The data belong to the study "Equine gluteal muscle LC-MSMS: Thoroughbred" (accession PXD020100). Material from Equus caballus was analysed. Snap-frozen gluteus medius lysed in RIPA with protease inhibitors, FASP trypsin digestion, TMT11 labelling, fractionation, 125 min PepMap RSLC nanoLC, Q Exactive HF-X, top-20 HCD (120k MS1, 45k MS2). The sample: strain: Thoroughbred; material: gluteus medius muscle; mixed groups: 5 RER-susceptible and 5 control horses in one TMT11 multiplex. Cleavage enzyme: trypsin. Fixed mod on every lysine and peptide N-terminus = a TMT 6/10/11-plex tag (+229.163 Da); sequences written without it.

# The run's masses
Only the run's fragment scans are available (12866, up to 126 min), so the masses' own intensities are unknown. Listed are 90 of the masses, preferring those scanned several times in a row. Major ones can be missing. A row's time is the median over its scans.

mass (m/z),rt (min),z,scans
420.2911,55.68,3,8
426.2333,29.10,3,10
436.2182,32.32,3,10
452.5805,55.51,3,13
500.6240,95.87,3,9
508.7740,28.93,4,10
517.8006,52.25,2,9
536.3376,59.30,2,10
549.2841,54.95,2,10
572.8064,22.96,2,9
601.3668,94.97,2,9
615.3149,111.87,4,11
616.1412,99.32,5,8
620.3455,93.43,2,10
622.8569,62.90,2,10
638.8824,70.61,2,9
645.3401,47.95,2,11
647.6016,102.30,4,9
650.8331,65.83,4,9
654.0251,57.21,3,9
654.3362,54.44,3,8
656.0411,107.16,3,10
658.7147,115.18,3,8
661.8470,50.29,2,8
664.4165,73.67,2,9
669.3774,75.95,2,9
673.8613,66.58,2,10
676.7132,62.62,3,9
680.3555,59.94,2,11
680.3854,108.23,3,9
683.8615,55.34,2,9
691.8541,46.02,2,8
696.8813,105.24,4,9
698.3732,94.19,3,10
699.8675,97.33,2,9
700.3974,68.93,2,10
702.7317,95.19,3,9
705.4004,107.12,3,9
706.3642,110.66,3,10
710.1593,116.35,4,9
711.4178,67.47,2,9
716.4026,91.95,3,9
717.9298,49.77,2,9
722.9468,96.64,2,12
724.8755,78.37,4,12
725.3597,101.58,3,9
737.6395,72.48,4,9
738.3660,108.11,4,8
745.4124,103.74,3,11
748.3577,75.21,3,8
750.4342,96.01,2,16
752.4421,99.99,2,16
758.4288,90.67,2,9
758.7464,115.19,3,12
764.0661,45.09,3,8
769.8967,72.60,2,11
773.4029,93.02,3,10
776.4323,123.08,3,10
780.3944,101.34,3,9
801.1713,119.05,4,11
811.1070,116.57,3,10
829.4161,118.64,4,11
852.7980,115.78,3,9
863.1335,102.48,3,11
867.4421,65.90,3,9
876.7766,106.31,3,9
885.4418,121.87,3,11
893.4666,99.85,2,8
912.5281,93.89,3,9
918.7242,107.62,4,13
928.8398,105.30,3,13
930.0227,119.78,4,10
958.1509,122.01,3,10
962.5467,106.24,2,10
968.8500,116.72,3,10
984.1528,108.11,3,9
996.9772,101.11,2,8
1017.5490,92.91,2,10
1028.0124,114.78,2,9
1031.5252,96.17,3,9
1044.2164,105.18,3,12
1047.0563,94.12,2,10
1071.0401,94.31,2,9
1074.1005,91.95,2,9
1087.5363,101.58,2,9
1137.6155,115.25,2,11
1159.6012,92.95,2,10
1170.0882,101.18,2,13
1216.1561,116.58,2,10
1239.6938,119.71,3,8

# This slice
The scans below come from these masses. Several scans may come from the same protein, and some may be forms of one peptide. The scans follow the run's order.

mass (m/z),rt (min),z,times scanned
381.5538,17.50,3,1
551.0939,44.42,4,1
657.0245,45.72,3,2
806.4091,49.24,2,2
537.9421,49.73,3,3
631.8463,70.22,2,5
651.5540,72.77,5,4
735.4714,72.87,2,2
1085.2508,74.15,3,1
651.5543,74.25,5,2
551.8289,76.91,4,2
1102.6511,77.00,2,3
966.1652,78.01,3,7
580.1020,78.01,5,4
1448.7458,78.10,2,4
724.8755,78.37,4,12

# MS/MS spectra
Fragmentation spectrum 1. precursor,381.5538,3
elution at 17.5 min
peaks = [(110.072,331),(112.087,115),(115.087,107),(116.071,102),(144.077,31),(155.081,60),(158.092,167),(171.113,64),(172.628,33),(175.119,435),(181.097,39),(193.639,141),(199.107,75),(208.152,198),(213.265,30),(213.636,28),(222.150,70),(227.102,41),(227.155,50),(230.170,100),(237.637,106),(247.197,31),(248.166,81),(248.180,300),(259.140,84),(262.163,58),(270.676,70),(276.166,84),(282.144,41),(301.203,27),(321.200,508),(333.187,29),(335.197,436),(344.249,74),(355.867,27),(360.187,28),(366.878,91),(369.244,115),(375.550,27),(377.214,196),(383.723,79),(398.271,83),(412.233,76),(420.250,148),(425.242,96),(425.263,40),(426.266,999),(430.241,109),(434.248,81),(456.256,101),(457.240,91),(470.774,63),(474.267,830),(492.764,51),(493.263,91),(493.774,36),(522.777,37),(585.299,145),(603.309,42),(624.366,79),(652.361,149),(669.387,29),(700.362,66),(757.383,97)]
ID: RGPEPTTR
Confidence in the match: 99%
Source protein: NADH dehydrogenase [ubiquinone] 1 beta subcomplex subunit 11, mitochondrial (NDUFB11, A0A9L0RT56)
Ions assigned: {"175.12": "y1", "276.17": "y2", "377.21": "y3", "474.27": "y4", "237.64": "y4²⁺", "603.31": "y5", "700.36": "y6", "757.38": "y7", "193.64": "b1²⁺", "222.15": "b2²⁺", "270.68": "b3²⁺", "669.39": "b4", "335.20": "b4²⁺", "383.72": "b5²⁺", "434.25": "b6²⁺", "158.09": "y1-NH3", "259.14": "y2-NH3", "360.19": "y3-NH3", "456.26": "y4-H2O", "457.24": "y4-NH3", "585.30": "y5-H2O", "426.27": "b2-NH3", "213.64": "b2-NH3²⁺", "262.16": "b3-NH3²⁺", "652.36": "b4-NH3", "425.24": "b6-H2O²⁺", "375.55": "prec-H2O³⁺", "155.08": "int GP", "171.11": "int PT-CO", "181.10": "int PT-H2O", "199.11": "int PT", "227.10": "int PE", "112.09": "imm. R-NH3", "230.17": "intact tag"}

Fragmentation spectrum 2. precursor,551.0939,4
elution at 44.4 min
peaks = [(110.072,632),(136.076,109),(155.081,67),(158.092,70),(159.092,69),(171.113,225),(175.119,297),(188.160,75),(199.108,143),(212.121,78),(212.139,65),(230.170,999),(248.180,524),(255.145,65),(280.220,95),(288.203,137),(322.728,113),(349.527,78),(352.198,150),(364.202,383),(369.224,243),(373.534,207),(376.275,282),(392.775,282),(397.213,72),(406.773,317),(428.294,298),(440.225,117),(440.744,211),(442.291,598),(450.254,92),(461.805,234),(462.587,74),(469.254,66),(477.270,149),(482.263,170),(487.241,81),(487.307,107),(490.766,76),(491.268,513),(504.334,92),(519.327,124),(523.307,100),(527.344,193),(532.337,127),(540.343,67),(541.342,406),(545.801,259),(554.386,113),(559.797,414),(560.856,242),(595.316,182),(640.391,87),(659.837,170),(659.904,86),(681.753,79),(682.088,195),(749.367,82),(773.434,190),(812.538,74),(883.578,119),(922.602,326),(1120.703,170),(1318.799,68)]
ID: KGPAAPTPTPVKPPR
Confidence in the match: 99%
Source protein: Caveolae associated protein 3 (CAVIN3, F7DT73)
Ions assigned: {"175.12": "y1", "369.22": "y3", "922.60": "y6", "461.81": "y6²⁺", "1120.70": "y8", "560.86": "y8²⁺", "1318.80": "y10", "659.90": "y10²⁺", "322.73": "b2²⁺", "812.54": "b4", "406.77": "b4²⁺", "883.58": "b5", "442.29": "b5²⁺", "541.34": "b7²⁺", "640.39": "b9²⁺", "158.09": "y1-NH3", "255.15": "y2-NH3", "352.20": "y3-NH3", "532.34": "b7-H2O²⁺", "554.39": "int PVK", "230.17": "intact tag"}

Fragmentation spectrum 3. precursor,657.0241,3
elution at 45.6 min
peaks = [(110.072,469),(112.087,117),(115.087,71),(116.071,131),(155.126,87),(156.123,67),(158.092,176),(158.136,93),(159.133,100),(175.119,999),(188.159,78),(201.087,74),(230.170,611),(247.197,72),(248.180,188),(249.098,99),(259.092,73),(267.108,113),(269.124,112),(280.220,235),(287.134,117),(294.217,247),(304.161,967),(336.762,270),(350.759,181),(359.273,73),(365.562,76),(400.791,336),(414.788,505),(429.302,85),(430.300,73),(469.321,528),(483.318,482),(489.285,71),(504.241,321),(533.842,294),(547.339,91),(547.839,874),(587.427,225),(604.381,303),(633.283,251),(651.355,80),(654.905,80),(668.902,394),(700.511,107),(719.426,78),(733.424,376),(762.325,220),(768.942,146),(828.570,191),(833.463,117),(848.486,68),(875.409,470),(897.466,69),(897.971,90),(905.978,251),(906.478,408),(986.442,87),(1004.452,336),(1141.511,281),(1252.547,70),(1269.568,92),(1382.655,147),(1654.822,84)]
ID: KLQHELEEAEER
Confidence in the match: 50%
Could also be: KIQHELEEAEER (50%)
These differ only by I and L, which have the same mass.
Source protein: Myosin-1 (MYH1, Q8MJV0) (or a close relative)
Ions assigned, taking the likeliest candidate: {"175.12": "y1", "304.16": "y2", "504.24": "y4", "633.28": "y5", "762.33": "y6", "875.41": "y7", "1004.45": "y8", "1141.51": "y9", "1269.57": "y10", "1382.66": "y11", "587.43": "b1", "294.22": "b1²⁺", "700.51": "b2", "350.76": "b2²⁺", "828.57": "b3", "414.79": "b3²⁺", "483.32": "b4²⁺", "547.84": "b5²⁺", "604.38": "b6²⁺", "668.90": "b7²⁺", "733.42": "b8²⁺", "768.94": "b9²⁺", "833.46": "b10²⁺", "158.09": "y1-NH3", "287.13": "y2-NH3", "986.44": "y8-H2O", "1252.55": "y10-NH3", "651.36": "prec-NH3³⁺", "201.09": "int EA", "249.10": "int HE-H2O", "259.09": "int EE", "267.11": "int HE", "110.07": "imm. H", "112.09": "imm. R-NH3", "230.17": "intact tag"}

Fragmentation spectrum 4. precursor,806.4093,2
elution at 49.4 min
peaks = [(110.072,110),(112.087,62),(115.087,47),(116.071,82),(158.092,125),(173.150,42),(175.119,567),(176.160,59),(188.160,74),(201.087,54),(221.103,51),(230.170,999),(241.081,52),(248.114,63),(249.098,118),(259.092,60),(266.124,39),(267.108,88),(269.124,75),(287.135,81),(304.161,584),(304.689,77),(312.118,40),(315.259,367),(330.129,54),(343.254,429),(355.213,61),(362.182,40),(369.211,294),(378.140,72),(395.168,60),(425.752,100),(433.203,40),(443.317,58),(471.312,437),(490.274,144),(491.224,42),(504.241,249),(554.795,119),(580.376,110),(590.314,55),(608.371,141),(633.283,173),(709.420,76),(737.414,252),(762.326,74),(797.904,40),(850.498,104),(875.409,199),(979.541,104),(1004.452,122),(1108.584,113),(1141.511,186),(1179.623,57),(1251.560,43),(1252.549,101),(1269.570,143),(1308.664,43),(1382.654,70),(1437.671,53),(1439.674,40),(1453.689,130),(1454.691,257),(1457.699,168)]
ID: LQHELEEAEER
Confidence in the match: 50%
Could also be: IQHELEEAEER (50%)
These differ only by I and L, which have the same mass.
Source protein: Myosin-1 (MYH1, Q8MJV0) (or a close relative)
Ions assigned, taking the likeliest candidate: {"175.12": "y1", "304.16": "y2", "433.20": "y3", "504.24": "y4", "633.28": "y5", "762.33": "y6", "875.41": "y7", "1004.45": "y8", "1141.51": "y9", "1269.57": "y10", "343.25": "b1", "471.31": "b2", "608.37": "b3", "737.41": "b4", "850.50": "b5", "425.75": "b5²⁺", "979.54": "b6", "490.27": "b6²⁺", "1108.58": "b7", "554.80": "b7²⁺", "1179.62": "b8", "590.31": "b8²⁺", "1308.66": "b9", "158.09": "y1-NH3", "287.14": "y2-NH3", "1251.56": "y10-H2O", "1252.55": "y10-NH3", "315.26": "a1", "443.32": "a2", "580.38": "a3", "709.42": "a4", "797.90": "prec-NH3²⁺", "201.09": "int EA", "241.08": "int EE-H2O", "249.10": "int HE-H2O", "259.09": "int EE", "266.12": "int QH", "267.11": "int HE", "312.12": "int EEA-H2O", "330.13": "int EEA", "395.17": "int QHE", "110.07": "imm. H", "112.09": "imm. R-NH3", "230.17": "intact tag"}

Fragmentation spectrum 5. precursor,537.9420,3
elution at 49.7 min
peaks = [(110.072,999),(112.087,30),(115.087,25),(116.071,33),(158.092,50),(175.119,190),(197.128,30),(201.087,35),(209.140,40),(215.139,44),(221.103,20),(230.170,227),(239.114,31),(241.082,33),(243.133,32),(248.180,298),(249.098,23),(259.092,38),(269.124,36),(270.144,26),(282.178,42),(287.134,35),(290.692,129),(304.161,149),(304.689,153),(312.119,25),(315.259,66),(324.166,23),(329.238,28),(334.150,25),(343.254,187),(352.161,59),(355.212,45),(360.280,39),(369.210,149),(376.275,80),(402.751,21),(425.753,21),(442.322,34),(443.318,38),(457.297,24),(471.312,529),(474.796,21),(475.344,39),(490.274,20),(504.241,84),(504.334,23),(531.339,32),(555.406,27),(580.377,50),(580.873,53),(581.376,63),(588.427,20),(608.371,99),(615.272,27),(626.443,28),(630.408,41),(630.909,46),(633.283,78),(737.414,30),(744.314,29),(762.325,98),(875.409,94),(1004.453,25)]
ID: LQHELEEAEER
Confidence in the match: 50%
Could also be: IQHELEEAEER (50%)
These differ only by I and L, which have the same mass.
Source protein: Myosin-1 (MYH1, Q8MJV0) (or a close relative)
Ions assigned, taking the likeliest candidate: {"175.12": "y1", "304.16": "y2", "504.24": "y4", "633.28": "y5", "762.33": "y6", "875.41": "y7", "1004.45": "y8", "343.25": "b1", "471.31": "b2", "608.37": "b3", "304.69": "b3²⁺", "737.41": "b4", "369.21": "b4²⁺", "425.75": "b5²⁺", "490.27": "b6²⁺", "158.09": "y1-NH3", "287.13": "y2-NH3", "615.27": "y5-H2O", "744.31": "y6-H2O", "315.26": "a1", "443.32": "a2", "580.38": "a3", "201.09": "int EA", "215.14": "int EL-CO", "241.08": "int EE-H2O", "243.13": "int EL", "259.09": "int EE", "110.07": "imm. H", "112.09": "imm. R-NH3", "230.17": "intact tag"}

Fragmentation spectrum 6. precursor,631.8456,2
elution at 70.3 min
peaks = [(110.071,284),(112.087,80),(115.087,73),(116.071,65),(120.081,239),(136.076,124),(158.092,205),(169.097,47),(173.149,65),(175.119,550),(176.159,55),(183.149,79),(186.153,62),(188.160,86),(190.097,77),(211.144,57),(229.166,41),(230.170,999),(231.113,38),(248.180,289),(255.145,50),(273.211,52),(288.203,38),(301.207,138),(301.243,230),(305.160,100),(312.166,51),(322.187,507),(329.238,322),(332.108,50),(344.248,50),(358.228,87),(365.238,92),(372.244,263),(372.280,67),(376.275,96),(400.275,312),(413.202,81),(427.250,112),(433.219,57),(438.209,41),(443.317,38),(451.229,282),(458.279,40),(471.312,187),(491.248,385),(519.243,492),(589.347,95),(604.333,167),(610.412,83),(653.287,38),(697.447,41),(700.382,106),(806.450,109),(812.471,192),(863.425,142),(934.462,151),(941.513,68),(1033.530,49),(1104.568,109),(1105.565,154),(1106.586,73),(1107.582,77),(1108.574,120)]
ID: VAPLSDEFR
Confidence in the match: 99%
Source protein: Apolipoprotein A-I (APOA1, F6Z2L5)
Ions assigned: {"175.12": "y1", "322.19": "y2", "451.23": "y3", "653.29": "y5", "863.43": "y7", "934.46": "y8", "329.24": "b1", "400.28": "b2", "610.41": "b4", "697.45": "b5", "812.47": "b6", "941.51": "b7", "158.09": "y1-NH3", "305.16": "y2-NH3", "433.22": "y3-H2O", "301.24": "a1", "372.28": "a2", "332.11": "int SDE", "413.20": "int PLSD", "112.09": "imm. R-NH3", "120.08": "imm. F", "230.17": "intact tag"}

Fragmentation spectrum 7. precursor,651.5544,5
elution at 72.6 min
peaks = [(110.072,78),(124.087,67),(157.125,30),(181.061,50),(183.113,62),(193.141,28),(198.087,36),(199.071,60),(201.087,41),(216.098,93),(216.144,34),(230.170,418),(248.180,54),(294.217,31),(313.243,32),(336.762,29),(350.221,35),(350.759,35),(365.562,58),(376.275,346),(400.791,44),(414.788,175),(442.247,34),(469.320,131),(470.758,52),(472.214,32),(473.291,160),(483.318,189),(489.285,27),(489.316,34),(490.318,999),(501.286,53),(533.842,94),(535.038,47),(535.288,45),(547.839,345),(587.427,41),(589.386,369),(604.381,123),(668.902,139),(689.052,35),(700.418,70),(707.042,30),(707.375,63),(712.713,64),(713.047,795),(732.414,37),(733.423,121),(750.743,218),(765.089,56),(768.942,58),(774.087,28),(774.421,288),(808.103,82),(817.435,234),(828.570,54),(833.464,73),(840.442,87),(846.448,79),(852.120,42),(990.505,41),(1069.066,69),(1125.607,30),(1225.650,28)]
ID: KLQHELEEAEERADIAESQVNK
Confidence in the match: 50%
Could also be: KIQHELEEAEERADIAESQVNK (50%)
These differ only by I and L, which have the same mass.
Source protein: Myosin-1 (MYH1, Q8MJV0) (or a close relative)
Ions assigned, taking the likeliest candidate: {"376.28": "y1", "490.32": "y2", "589.39": "y3", "587.43": "b1", "294.22": "b1²⁺", "350.76": "b2²⁺", "828.57": "b3", "414.79": "b3²⁺", "483.32": "b4²⁺", "547.84": "b5²⁺", "365.56": "b5³⁺", "604.38": "b6²⁺", "668.90": "b7²⁺", "733.42": "b8²⁺", "489.29": "b8³⁺", "768.94": "b9²⁺", "833.46": "b10²⁺", "1069.07": "b14²⁺", "713.05": "b14³⁺", "1125.61": "b15²⁺", "750.74": "b15³⁺", "774.42": "b16³⁺", "1225.65": "b17²⁺", "817.44": "b17³⁺", "846.45": "b18³⁺", "473.29": "y2-NH3", "700.42": "y4-NH3", "198.09": "int SQ-H2O", "201.09": "int EA", "216.10": "int SQ", "472.21": "int ERAD", "110.07": "imm. H", "230.17": "intact tag"}

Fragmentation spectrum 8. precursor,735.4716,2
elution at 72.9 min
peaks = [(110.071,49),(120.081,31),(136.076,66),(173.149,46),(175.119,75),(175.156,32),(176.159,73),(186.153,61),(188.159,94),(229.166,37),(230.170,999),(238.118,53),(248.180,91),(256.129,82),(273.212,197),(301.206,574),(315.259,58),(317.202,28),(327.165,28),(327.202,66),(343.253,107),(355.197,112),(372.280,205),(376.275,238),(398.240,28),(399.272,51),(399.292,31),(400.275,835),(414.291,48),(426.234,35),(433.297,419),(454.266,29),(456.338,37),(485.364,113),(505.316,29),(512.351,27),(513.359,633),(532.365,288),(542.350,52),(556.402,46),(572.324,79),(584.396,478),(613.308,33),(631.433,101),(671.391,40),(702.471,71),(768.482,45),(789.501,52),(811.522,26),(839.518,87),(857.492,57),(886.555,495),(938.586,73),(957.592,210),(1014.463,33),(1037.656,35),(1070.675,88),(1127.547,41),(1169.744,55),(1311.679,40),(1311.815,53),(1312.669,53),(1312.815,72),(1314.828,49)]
ID: AVIAPSAVVGK
Confidence in the match: 99%
Source protein: NADH dehydrogenase [ubiquinone] 1 beta subcomplex subunit 11, mitochondrial (NDUFB11, A0A9L0RT56)
Ions assigned: {"376.28": "y1", "433.30": "y2", "532.37": "y3", "631.43": "y4", "702.47": "y5", "789.50": "y6", "886.56": "y7", "957.59": "y8", "1070.68": "y9", "1169.74": "y10", "301.21": "b1", "400.28": "b2", "513.36": "b3", "584.40": "b4", "768.48": "b6", "839.52": "b7", "938.59": "b8", "1037.66": "b9", "273.21": "a1", "372.28": "a2", "485.36": "a3", "556.40": "a4", "811.52": "a7", "238.12": "int APS-H2O", "256.13": "int APS", "327.17": "int APSA", "327.20": "int AVVG", "355.20": "int PSAV", "454.27": "int PSAVV", "230.17": "intact tag"}

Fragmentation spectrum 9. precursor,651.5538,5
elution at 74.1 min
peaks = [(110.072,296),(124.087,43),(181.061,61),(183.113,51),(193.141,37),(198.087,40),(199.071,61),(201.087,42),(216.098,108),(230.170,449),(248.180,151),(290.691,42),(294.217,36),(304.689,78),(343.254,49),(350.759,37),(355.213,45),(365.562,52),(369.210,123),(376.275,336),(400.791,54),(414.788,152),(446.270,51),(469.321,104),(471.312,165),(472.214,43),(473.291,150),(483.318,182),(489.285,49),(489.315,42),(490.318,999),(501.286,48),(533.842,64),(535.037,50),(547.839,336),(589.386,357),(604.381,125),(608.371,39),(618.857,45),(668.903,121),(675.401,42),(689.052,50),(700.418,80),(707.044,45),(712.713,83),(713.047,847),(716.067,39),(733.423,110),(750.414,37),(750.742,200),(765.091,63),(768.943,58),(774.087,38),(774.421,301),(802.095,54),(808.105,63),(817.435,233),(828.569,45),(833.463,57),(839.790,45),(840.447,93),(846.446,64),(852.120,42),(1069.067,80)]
ID: KLQHELEEAEERADIAESQVNK
Confidence in the match: 50%
Could also be: KIQHELEEAEERADIAESQVNK (50%)
These differ only by I and L, which have the same mass.
Source protein: Myosin-1 (MYH1, Q8MJV0) (or a close relative)
Ions assigned, taking the likeliest candidate: {"376.28": "y1", "490.32": "y2", "589.39": "y3", "294.22": "b1²⁺", "350.76": "b2²⁺", "828.57": "b3", "414.79": "b3²⁺", "483.32": "b4²⁺", "547.84": "b5²⁺", "365.56": "b5³⁺", "604.38": "b6²⁺", "668.90": "b7²⁺", "446.27": "b7³⁺", "733.42": "b8²⁺", "489.29": "b8³⁺", "768.94": "b9²⁺", "833.46": "b10²⁺", "1069.07": "b14²⁺", "713.05": "b14³⁺", "750.74": "b15³⁺", "774.42": "b16³⁺", "817.44": "b17³⁺", "846.45": "b18³⁺", "473.29": "y2-NH3", "700.42": "y4-NH3", "198.09": "int SQ-H2O", "201.09": "int EA", "216.10": "int SQ", "472.21": "int ERAD", "110.07": "imm. H", "230.17": "intact tag"}

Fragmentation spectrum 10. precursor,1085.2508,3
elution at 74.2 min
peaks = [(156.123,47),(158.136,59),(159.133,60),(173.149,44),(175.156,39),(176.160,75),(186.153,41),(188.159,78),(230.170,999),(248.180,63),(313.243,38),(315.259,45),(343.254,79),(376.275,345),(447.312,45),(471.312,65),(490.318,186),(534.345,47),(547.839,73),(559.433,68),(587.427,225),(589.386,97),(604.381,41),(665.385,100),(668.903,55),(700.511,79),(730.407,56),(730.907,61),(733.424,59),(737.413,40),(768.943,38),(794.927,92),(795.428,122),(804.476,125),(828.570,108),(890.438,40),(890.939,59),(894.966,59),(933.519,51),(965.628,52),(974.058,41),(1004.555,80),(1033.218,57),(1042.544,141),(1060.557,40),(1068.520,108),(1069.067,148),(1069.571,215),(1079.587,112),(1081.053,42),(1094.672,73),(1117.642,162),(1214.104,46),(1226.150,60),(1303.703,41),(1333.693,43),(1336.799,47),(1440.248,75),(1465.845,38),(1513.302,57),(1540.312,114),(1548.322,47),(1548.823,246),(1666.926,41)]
ID: KLQHELEEAEERADIAESQVNK
Confidence in the match: 50%
Could also be: KIQHELEEAEERADIAESQVNK (50%)
These differ only by I and L, which have the same mass.
Source protein: Myosin-1 (MYH1, Q8MJV0) (or a close relative)
Ions assigned, taking the likeliest candidate: {"376.28": "y1", "490.32": "y2", "589.39": "y3", "804.48": "y5", "933.52": "y6", "1004.56": "y7", "1117.64": "y8", "1303.70": "y10", "730.41": "y11²⁺", "794.93": "y12²⁺", "894.97": "y14²⁺", "587.43": "b1", "700.51": "b2", "828.57": "b3", "965.63": "b4", "1094.67": "b5", "547.84": "b5²⁺", "604.38": "b6²⁺", "1336.80": "b7", "668.90": "b7²⁺", "1465.85": "b8", "733.42": "b8²⁺", "768.94": "b9²⁺", "1069.07": "b14²⁺", "1060.56": "b14-NH3²⁺", "559.43": "a1", "1079.59": "prec-NH3³⁺", "230.17": "intact tag", "730.91": "y11²⁺+i", "795.43": "y12²⁺+i", "1069.57": "b14²⁺+i"}

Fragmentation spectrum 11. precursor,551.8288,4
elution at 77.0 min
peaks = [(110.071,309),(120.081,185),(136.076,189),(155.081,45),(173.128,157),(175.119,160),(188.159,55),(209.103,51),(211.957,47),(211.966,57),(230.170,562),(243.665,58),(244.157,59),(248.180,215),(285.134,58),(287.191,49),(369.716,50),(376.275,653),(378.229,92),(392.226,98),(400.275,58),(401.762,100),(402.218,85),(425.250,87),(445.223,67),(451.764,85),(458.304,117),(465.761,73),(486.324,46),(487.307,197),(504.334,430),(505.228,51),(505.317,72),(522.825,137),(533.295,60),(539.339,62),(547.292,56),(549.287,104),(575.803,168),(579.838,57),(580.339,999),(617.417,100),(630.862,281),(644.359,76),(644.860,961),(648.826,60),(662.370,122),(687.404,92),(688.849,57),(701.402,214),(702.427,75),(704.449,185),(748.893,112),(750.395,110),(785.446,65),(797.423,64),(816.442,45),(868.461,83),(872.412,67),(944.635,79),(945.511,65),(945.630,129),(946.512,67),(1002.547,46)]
ID: SKQLEDELVSLQK
Confidence in the match: 99%
Source protein: Tropomyosin 1 (TPM1, A0A3Q2HJ46)
Ions assigned: {"376.28": "y1", "504.33": "y2", "617.42": "y3", "704.45": "y4", "401.76": "b3²⁺", "458.30": "b4²⁺", "522.83": "b5²⁺", "580.34": "b6²⁺", "644.86": "b7²⁺", "701.40": "b8²⁺", "486.32": "y2-H2O", "487.31": "y2-NH3", "244.16": "y2-NH3²⁺", "785.45": "b10-H2O²⁺", "230.17": "intact tag"}
Probably co-isolated: GDFIPGLR (2+), giving y1 175.12, b2 402.22, b3 549.29, b4 662.37, y6 702.43, b6 816.44

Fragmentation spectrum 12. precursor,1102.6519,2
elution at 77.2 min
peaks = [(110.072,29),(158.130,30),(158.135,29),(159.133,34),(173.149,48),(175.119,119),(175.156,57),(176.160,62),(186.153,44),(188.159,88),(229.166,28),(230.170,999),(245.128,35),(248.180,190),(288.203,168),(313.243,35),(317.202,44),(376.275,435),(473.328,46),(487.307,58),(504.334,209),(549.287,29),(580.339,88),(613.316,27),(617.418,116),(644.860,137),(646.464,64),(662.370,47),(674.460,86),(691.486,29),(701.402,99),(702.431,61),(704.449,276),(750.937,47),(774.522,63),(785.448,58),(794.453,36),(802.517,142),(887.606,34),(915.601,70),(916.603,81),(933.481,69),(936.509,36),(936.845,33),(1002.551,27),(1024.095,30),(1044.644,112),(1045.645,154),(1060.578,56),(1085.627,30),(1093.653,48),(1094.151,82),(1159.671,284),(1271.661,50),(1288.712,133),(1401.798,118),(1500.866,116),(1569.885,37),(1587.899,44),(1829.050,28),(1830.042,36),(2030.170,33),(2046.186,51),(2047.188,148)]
The same neutral mass as scan 11, at another charge and at about the same time. Shared peaks include scan 11's b6²⁺, b7²⁺, b8²⁺, y1, y2, y3 and y4.
ID: SKQLEDELVSLQK
Confidence in the match: 99%
Source protein: Tropomyosin 1 (TPM1, A0A3Q2HJ46)
Ions assigned: {"376.28": "y1", "504.33": "y2", "617.42": "y3", "704.45": "y4", "916.60": "y6", "1045.65": "y7", "317.20": "b1", "674.46": "b2", "802.52": "b3", "915.60": "b4", "1044.64": "b5", "1159.67": "b6", "580.34": "b6²⁺", "1288.71": "b7", "644.86": "b7²⁺", "1401.80": "b8", "701.40": "b8²⁺", "1500.87": "b9", "750.94": "b9²⁺", "1587.90": "b10", "794.45": "b10²⁺", "1829.05": "b12", "487.31": "y2-NH3", "1569.89": "b10-H2O", "785.45": "b10-H2O²⁺", "646.46": "a2", "774.52": "a3", "887.61": "a4", "1093.65": "prec-H2O²⁺", "1094.15": "prec-NH3²⁺", "230.17": "intact tag", "1830.04": "b12+i"}

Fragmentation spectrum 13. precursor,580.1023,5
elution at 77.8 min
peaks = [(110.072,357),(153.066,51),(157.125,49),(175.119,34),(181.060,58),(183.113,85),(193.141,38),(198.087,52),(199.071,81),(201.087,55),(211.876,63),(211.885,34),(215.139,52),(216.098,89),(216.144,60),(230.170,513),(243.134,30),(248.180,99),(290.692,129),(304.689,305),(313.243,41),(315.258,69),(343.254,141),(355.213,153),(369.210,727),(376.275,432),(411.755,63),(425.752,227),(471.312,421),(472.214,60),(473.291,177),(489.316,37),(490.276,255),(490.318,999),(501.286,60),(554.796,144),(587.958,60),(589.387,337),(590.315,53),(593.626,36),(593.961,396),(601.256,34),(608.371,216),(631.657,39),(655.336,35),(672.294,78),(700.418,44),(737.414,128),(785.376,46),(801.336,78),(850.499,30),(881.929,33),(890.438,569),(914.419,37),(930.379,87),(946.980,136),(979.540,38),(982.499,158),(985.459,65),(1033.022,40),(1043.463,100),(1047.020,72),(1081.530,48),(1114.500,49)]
ID: LQHELEEAEERADIAESQVNK
Confidence in the match: 50%
Could also be: IQHELEEAEERADIAESQVNK (50%)
These differ only by I and L, which have the same mass.
Source protein: Myosin-1 (MYH1, Q8MJV0) (or a close relative)
Ions assigned, taking the likeliest candidate: {"376.28": "y1", "490.32": "y2", "589.39": "y3", "343.25": "b1", "471.31": "b2", "608.37": "b3", "304.69": "b3²⁺", "737.41": "b4", "369.21": "b4²⁺", "850.50": "b5", "425.75": "b5²⁺", "979.54": "b6", "490.28": "b6²⁺", "554.80": "b7²⁺", "590.32": "b8²⁺", "890.44": "b13²⁺", "593.96": "b13³⁺", "946.98": "b14²⁺", "631.66": "b14³⁺", "982.50": "b15²⁺", "655.34": "b15³⁺", "1047.02": "b16²⁺", "473.29": "y2-NH3", "700.42": "y4-NH3", "881.93": "b13-NH3²⁺", "1081.53": "b17-H2O²⁺", "315.26": "a1", "198.09": "int SQ-H2O", "201.09": "int EA", "215.14": "int EL-CO", "216.10": "int SQ", "243.13": "int EL", "472.21": "int ERAD", "110.07": "imm. H", "230.17": "intact tag"}

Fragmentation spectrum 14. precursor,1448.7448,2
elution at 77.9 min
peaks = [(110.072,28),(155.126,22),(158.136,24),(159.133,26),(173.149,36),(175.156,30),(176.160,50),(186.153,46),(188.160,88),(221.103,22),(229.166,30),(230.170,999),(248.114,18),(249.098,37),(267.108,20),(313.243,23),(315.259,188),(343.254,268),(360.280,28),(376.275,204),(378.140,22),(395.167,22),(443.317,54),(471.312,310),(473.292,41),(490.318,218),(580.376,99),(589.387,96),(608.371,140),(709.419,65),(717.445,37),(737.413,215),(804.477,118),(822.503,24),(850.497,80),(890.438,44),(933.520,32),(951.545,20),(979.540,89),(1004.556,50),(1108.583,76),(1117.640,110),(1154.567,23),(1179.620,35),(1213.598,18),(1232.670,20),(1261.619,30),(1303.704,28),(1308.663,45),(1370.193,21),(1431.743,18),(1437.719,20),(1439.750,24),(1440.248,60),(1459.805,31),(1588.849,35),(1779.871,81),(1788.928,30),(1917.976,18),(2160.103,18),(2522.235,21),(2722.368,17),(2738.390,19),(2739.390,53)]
ID: LQHELEEAEERADIAESQVNK
Confidence in the match: 50%
Could also be: IQHELEEAEERADIAESQVNK (50%)
These differ only by I and L, which have the same mass.
Source protein: Myosin-1 (MYH1, Q8MJV0) (or a close relative)
Ions assigned, taking the likeliest candidate: {"376.28": "y1", "490.32": "y2", "589.39": "y3", "717.45": "y4", "804.48": "y5", "933.52": "y6", "1004.56": "y7", "1117.64": "y8", "1232.67": "y9", "1303.70": "y10", "1459.81": "y11", "1588.85": "y12", "1788.93": "y14", "1917.98": "y15", "2160.10": "y17", "1213.60": "y19²⁺", "343.25": "b1", "471.31": "b2", "608.37": "b3", "737.41": "b4", "850.50": "b5", "979.54": "b6", "1108.58": "b7", "1179.62": "b8", "1308.66": "b9", "1779.87": "b13", "890.44": "b13²⁺", "1154.57": "b18²⁺", "473.29": "y2-NH3", "315.26": "a1", "443.32": "a2", "580.38": "a3", "709.42": "a4", "822.50": "a5", "951.55": "a6", "1439.75": "prec-H2O²⁺", "1440.25": "prec-NH3²⁺", "249.10": "int HE-H2O", "267.11": "int HE", "395.17": "int QHE", "110.07": "imm. H", "230.17": "intact tag"}

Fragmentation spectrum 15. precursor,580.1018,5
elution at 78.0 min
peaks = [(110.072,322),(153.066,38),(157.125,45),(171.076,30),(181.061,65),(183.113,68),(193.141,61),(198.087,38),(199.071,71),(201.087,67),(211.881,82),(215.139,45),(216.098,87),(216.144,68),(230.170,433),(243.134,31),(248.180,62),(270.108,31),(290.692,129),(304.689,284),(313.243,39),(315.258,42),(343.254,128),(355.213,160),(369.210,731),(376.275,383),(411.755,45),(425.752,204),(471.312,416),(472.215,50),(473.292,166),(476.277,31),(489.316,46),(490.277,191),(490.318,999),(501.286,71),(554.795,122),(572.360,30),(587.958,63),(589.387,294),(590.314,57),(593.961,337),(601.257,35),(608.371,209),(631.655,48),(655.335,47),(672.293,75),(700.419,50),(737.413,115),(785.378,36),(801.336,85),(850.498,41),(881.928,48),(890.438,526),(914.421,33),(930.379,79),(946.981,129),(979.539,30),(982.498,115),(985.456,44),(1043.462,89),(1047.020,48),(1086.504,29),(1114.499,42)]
ID: LQHELEEAEERADIAESQVNK
Confidence in the match: 50%
Could also be: IQHELEEAEERADIAESQVNK (50%)
These differ only by I and L, which have the same mass.
Source protein: Myosin-1 (MYH1, Q8MJV0) (or a close relative)
Ions assigned, taking the likeliest candidate: {"376.28": "y1", "490.32": "y2", "589.39": "y3", "343.25": "b1", "471.31": "b2", "608.37": "b3", "304.69": "b3²⁺", "737.41": "b4", "369.21": "b4²⁺", "850.50": "b5", "425.75": "b5²⁺", "979.54": "b6", "490.28": "b6²⁺", "554.80": "b7²⁺", "590.31": "b8²⁺", "890.44": "b13²⁺", "593.96": "b13³⁺", "946.98": "b14²⁺", "631.66": "b14³⁺", "982.50": "b15²⁺", "655.34": "b15³⁺", "1047.02": "b16²⁺", "473.29": "y2-NH3", "572.36": "y3-NH3", "700.42": "y4-NH3", "881.93": "b13-NH3²⁺", "315.26": "a1", "198.09": "int SQ-H2O", "201.09": "int EA", "215.14": "int EL-CO", "216.10": "int SQ", "243.13": "int EL", "472.22": "int ERAD", "110.07": "imm. H", "230.17": "intact tag"}

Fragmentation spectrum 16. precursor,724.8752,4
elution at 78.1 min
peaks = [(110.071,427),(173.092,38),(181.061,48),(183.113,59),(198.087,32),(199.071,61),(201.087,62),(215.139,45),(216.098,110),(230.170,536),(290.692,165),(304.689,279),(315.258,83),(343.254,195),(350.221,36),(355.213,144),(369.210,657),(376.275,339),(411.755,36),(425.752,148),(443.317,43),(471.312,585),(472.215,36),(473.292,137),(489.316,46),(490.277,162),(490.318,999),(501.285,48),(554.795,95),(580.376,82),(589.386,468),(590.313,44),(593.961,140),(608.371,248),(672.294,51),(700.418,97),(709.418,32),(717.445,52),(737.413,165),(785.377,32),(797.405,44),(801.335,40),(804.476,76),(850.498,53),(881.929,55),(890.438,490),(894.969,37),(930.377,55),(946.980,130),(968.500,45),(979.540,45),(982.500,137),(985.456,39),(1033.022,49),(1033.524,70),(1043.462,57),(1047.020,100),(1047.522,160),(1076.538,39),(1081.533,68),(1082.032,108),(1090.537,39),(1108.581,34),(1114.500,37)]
ID: LQHELEEAEERADIAESQVNK
Confidence in the match: 50%
Could also be: IQHELEEAEERADIAESQVNK (50%)
These differ only by I and L, which have the same mass.
Source protein: Myosin-1 (MYH1, Q8MJV0) (or a close relative)
Ions assigned, taking the likeliest candidate: {"376.28": "y1", "490.32": "y2", "589.39": "y3", "717.45": "y4", "804.48": "y5", "894.97": "y14²⁺", "343.25": "b1", "471.31": "b2", "608.37": "b3", "304.69": "b3²⁺", "737.41": "b4", "369.21": "b4²⁺", "850.50": "b5", "425.75": "b5²⁺", "979.54": "b6", "490.28": "b6²⁺", "1108.58": "b7", "554.80": "b7²⁺", "590.31": "b8²⁺", "797.41": "b11²⁺", "890.44": "b13²⁺", "593.96": "b13³⁺", "946.98": "b14²⁺", "982.50": "b15²⁺", "1047.02": "b16²⁺", "1090.54": "b17²⁺", "473.29": "y2-NH3", "700.42": "y4-NH3", "881.93": "b13-NH3²⁺", "1081.53": "b17-H2O²⁺", "1082.03": "b17-NH3²⁺", "315.26": "a1", "443.32": "a2", "580.38": "a3", "709.42": "a4", "173.09": "int EA-CO", "198.09": "int SQ-H2O", "201.09": "int EA", "216.10": "int SQ", "472.22": "int ERAD", "110.07": "imm. H", "230.17": "intact tag", "1047.52": "b16²⁺+i"}

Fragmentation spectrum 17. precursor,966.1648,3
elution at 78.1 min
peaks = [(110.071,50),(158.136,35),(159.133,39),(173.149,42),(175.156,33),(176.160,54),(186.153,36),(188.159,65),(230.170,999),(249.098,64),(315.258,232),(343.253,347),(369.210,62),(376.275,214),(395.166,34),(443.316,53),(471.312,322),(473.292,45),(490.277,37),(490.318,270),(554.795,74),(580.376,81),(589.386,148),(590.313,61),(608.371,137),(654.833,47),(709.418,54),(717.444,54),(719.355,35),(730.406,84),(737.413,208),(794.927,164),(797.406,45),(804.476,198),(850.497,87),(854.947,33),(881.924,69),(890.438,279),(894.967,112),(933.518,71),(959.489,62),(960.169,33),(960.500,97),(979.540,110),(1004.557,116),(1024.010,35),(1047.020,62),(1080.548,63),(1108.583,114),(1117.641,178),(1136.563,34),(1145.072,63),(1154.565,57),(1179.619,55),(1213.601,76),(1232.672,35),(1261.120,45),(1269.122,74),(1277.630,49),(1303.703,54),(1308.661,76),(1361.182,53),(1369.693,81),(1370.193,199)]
ID: LQHELEEAEERADIAESQVNK
Confidence in the match: 50%
Could also be: IQHELEEAEERADIAESQVNK (50%)
These differ only by I and L, which have the same mass.
Source protein: Myosin-1 (MYH1, Q8MJV0) (or a close relative)
Ions assigned, taking the likeliest candidate: {"376.28": "y1", "490.32": "y2", "589.39": "y3", "717.44": "y4", "804.48": "y5", "933.52": "y6", "1004.56": "y7", "1117.64": "y8", "1232.67": "y9", "1303.70": "y10", "730.41": "y11²⁺", "794.93": "y12²⁺", "894.97": "y14²⁺", "959.49": "y15²⁺", "1024.01": "y16²⁺", "1080.55": "y17²⁺", "1145.07": "y18²⁺", "1213.60": "y19²⁺", "1277.63": "y20²⁺", "343.25": "b1", "471.31": "b2", "608.37": "b3", "737.41": "b4", "369.21": "b4²⁺", "850.50": "b5", "979.54": "b6", "490.28": "b6²⁺", "1108.58": "b7", "554.80": "b7²⁺", "1179.62": "b8", "590.31": "b8²⁺", "1308.66": "b9", "654.83": "b9²⁺", "719.36": "b10²⁺", "797.41": "b11²⁺", "890.44": "b13²⁺", "1047.02": "b16²⁺", "1154.57": "b18²⁺", "1261.12": "b20²⁺", "473.29": "y2-NH3", "1136.56": "y18-NH3²⁺", "1269.12": "y20-NH3²⁺", "881.92": "b13-NH3²⁺", "315.26": "a1", "443.32": "a2", "580.38": "a3", "709.42": "a4", "960.17": "prec-H2O³⁺", "960.50": "prec-NH3³⁺", "395.17": "int QHE", "110.07": "imm. H", "230.17": "intact tag"}

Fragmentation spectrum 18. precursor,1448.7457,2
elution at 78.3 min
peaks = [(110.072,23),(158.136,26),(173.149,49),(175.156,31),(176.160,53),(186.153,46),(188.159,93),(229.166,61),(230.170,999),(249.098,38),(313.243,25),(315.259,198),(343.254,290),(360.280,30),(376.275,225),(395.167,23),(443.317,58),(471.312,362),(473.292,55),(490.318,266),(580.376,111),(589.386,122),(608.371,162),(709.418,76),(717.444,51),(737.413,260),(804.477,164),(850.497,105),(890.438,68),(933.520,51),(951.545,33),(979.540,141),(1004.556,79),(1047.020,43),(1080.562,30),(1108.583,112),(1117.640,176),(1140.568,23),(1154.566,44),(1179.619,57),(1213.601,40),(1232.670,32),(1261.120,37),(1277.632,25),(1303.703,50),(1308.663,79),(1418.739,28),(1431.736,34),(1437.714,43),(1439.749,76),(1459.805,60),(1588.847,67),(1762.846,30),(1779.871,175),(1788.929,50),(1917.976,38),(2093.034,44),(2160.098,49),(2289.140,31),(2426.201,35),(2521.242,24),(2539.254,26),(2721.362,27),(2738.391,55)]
ID: LQHELEEAEERADIAESQVNK
Confidence in the match: 50%
Could also be: IQHELEEAEERADIAESQVNK (50%)
These differ only by I and L, which have the same mass.
Source protein: Myosin-1 (MYH1, Q8MJV0) (or a close relative)
Ions assigned, taking the likeliest candidate: {"376.28": "y1", "490.32": "y2", "589.39": "y3", "717.44": "y4", "804.48": "y5", "933.52": "y6", "1004.56": "y7", "1117.64": "y8", "1232.67": "y9", "1303.70": "y10", "1459.81": "y11", "1588.85": "y12", "1788.93": "y14", "1917.98": "y15", "2160.10": "y17", "2289.14": "y18", "2426.20": "y19", "1213.60": "y19²⁺", "1277.63": "y20²⁺", "343.25": "b1", "471.31": "b2", "608.37": "b3", "737.41": "b4", "850.50": "b5", "979.54": "b6", "1108.58": "b7", "1179.62": "b8", "1308.66": "b9", "1437.71": "b10", "1779.87": "b13", "890.44": "b13²⁺", "2093.03": "b16", "1047.02": "b16²⁺", "1154.57": "b18²⁺", "2521.24": "b20", "1261.12": "b20²⁺", "473.29": "y2-NH3", "1762.85": "b13-NH3", "315.26": "a1", "443.32": "a2", "580.38": "a3", "709.42": "a4", "951.55": "a6", "1439.75": "prec-H2O²⁺", "395.17": "int QHE", "110.07": "imm. H", "230.17": "intact tag"}

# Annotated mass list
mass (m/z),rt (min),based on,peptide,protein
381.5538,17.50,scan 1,RGPEPTTR,NDUFB11
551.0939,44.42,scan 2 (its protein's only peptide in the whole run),KGPAAPTPTPVKPPR,CAVIN3 (rests on one peptide)
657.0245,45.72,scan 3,KLQHELEEAEER (I or L uncertain),MYH1 (or a close relative)
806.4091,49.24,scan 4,LQHELEEAEER (I or L uncertain),MYH1 (or a close relative)
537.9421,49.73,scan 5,LQHELEEAEER (I or L uncertain),MYH1 (or a close relative)
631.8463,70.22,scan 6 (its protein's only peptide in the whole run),VAPLSDEFR,APOA1 (rests on one peptide)
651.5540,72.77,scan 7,KLQHELEEAEERADIAESQVNK (I or L uncertain),MYH1 (or a close relative)
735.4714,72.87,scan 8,AVIAPSAVVGK,NDUFB11
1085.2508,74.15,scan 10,KLQHELEEAEERADIAESQVNK (I or L uncertain),MYH1 (or a close relative)
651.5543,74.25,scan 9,KLQHELEEAEERADIAESQVNK (I or L uncertain),MYH1 (or a close relative)
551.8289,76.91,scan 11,SKQLEDELVSLQK,TPM1
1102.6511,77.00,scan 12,SKQLEDELVSLQK,TPM1
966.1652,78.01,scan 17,LQHELEEAEERADIAESQVNK (I or L uncertain),MYH1 (or a close relative)
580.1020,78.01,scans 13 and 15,LQHELEEAEERADIAESQVNK (I or L uncertain),MYH1 (or a close relative)
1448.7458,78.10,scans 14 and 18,LQHELEEAEERADIAESQVNK (I or L uncertain),MYH1 (or a close relative)
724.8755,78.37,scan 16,LQHELEEAEERADIAESQVNK (I or L uncertain),MYH1 (or a close relative)

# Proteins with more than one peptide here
- Scans 1 and 8: 2 peptides of NADH dehydrogenase [ubiquinone] 1 beta subcomplex subunit 11, mitochondrial (NDUFB11, A0A9L0RT56). These scans cover residues 36-54 of its 183 residues.
- Scans 3, 4, 5, 7, 9, 10, 13, 14, 15, 16, 17 and 18: 4 peptides of Myosin-1 (MYH1, Q8MJV0). These scans cover residues 1901-1922 of its 1938 residues. Each could also come from a close relative.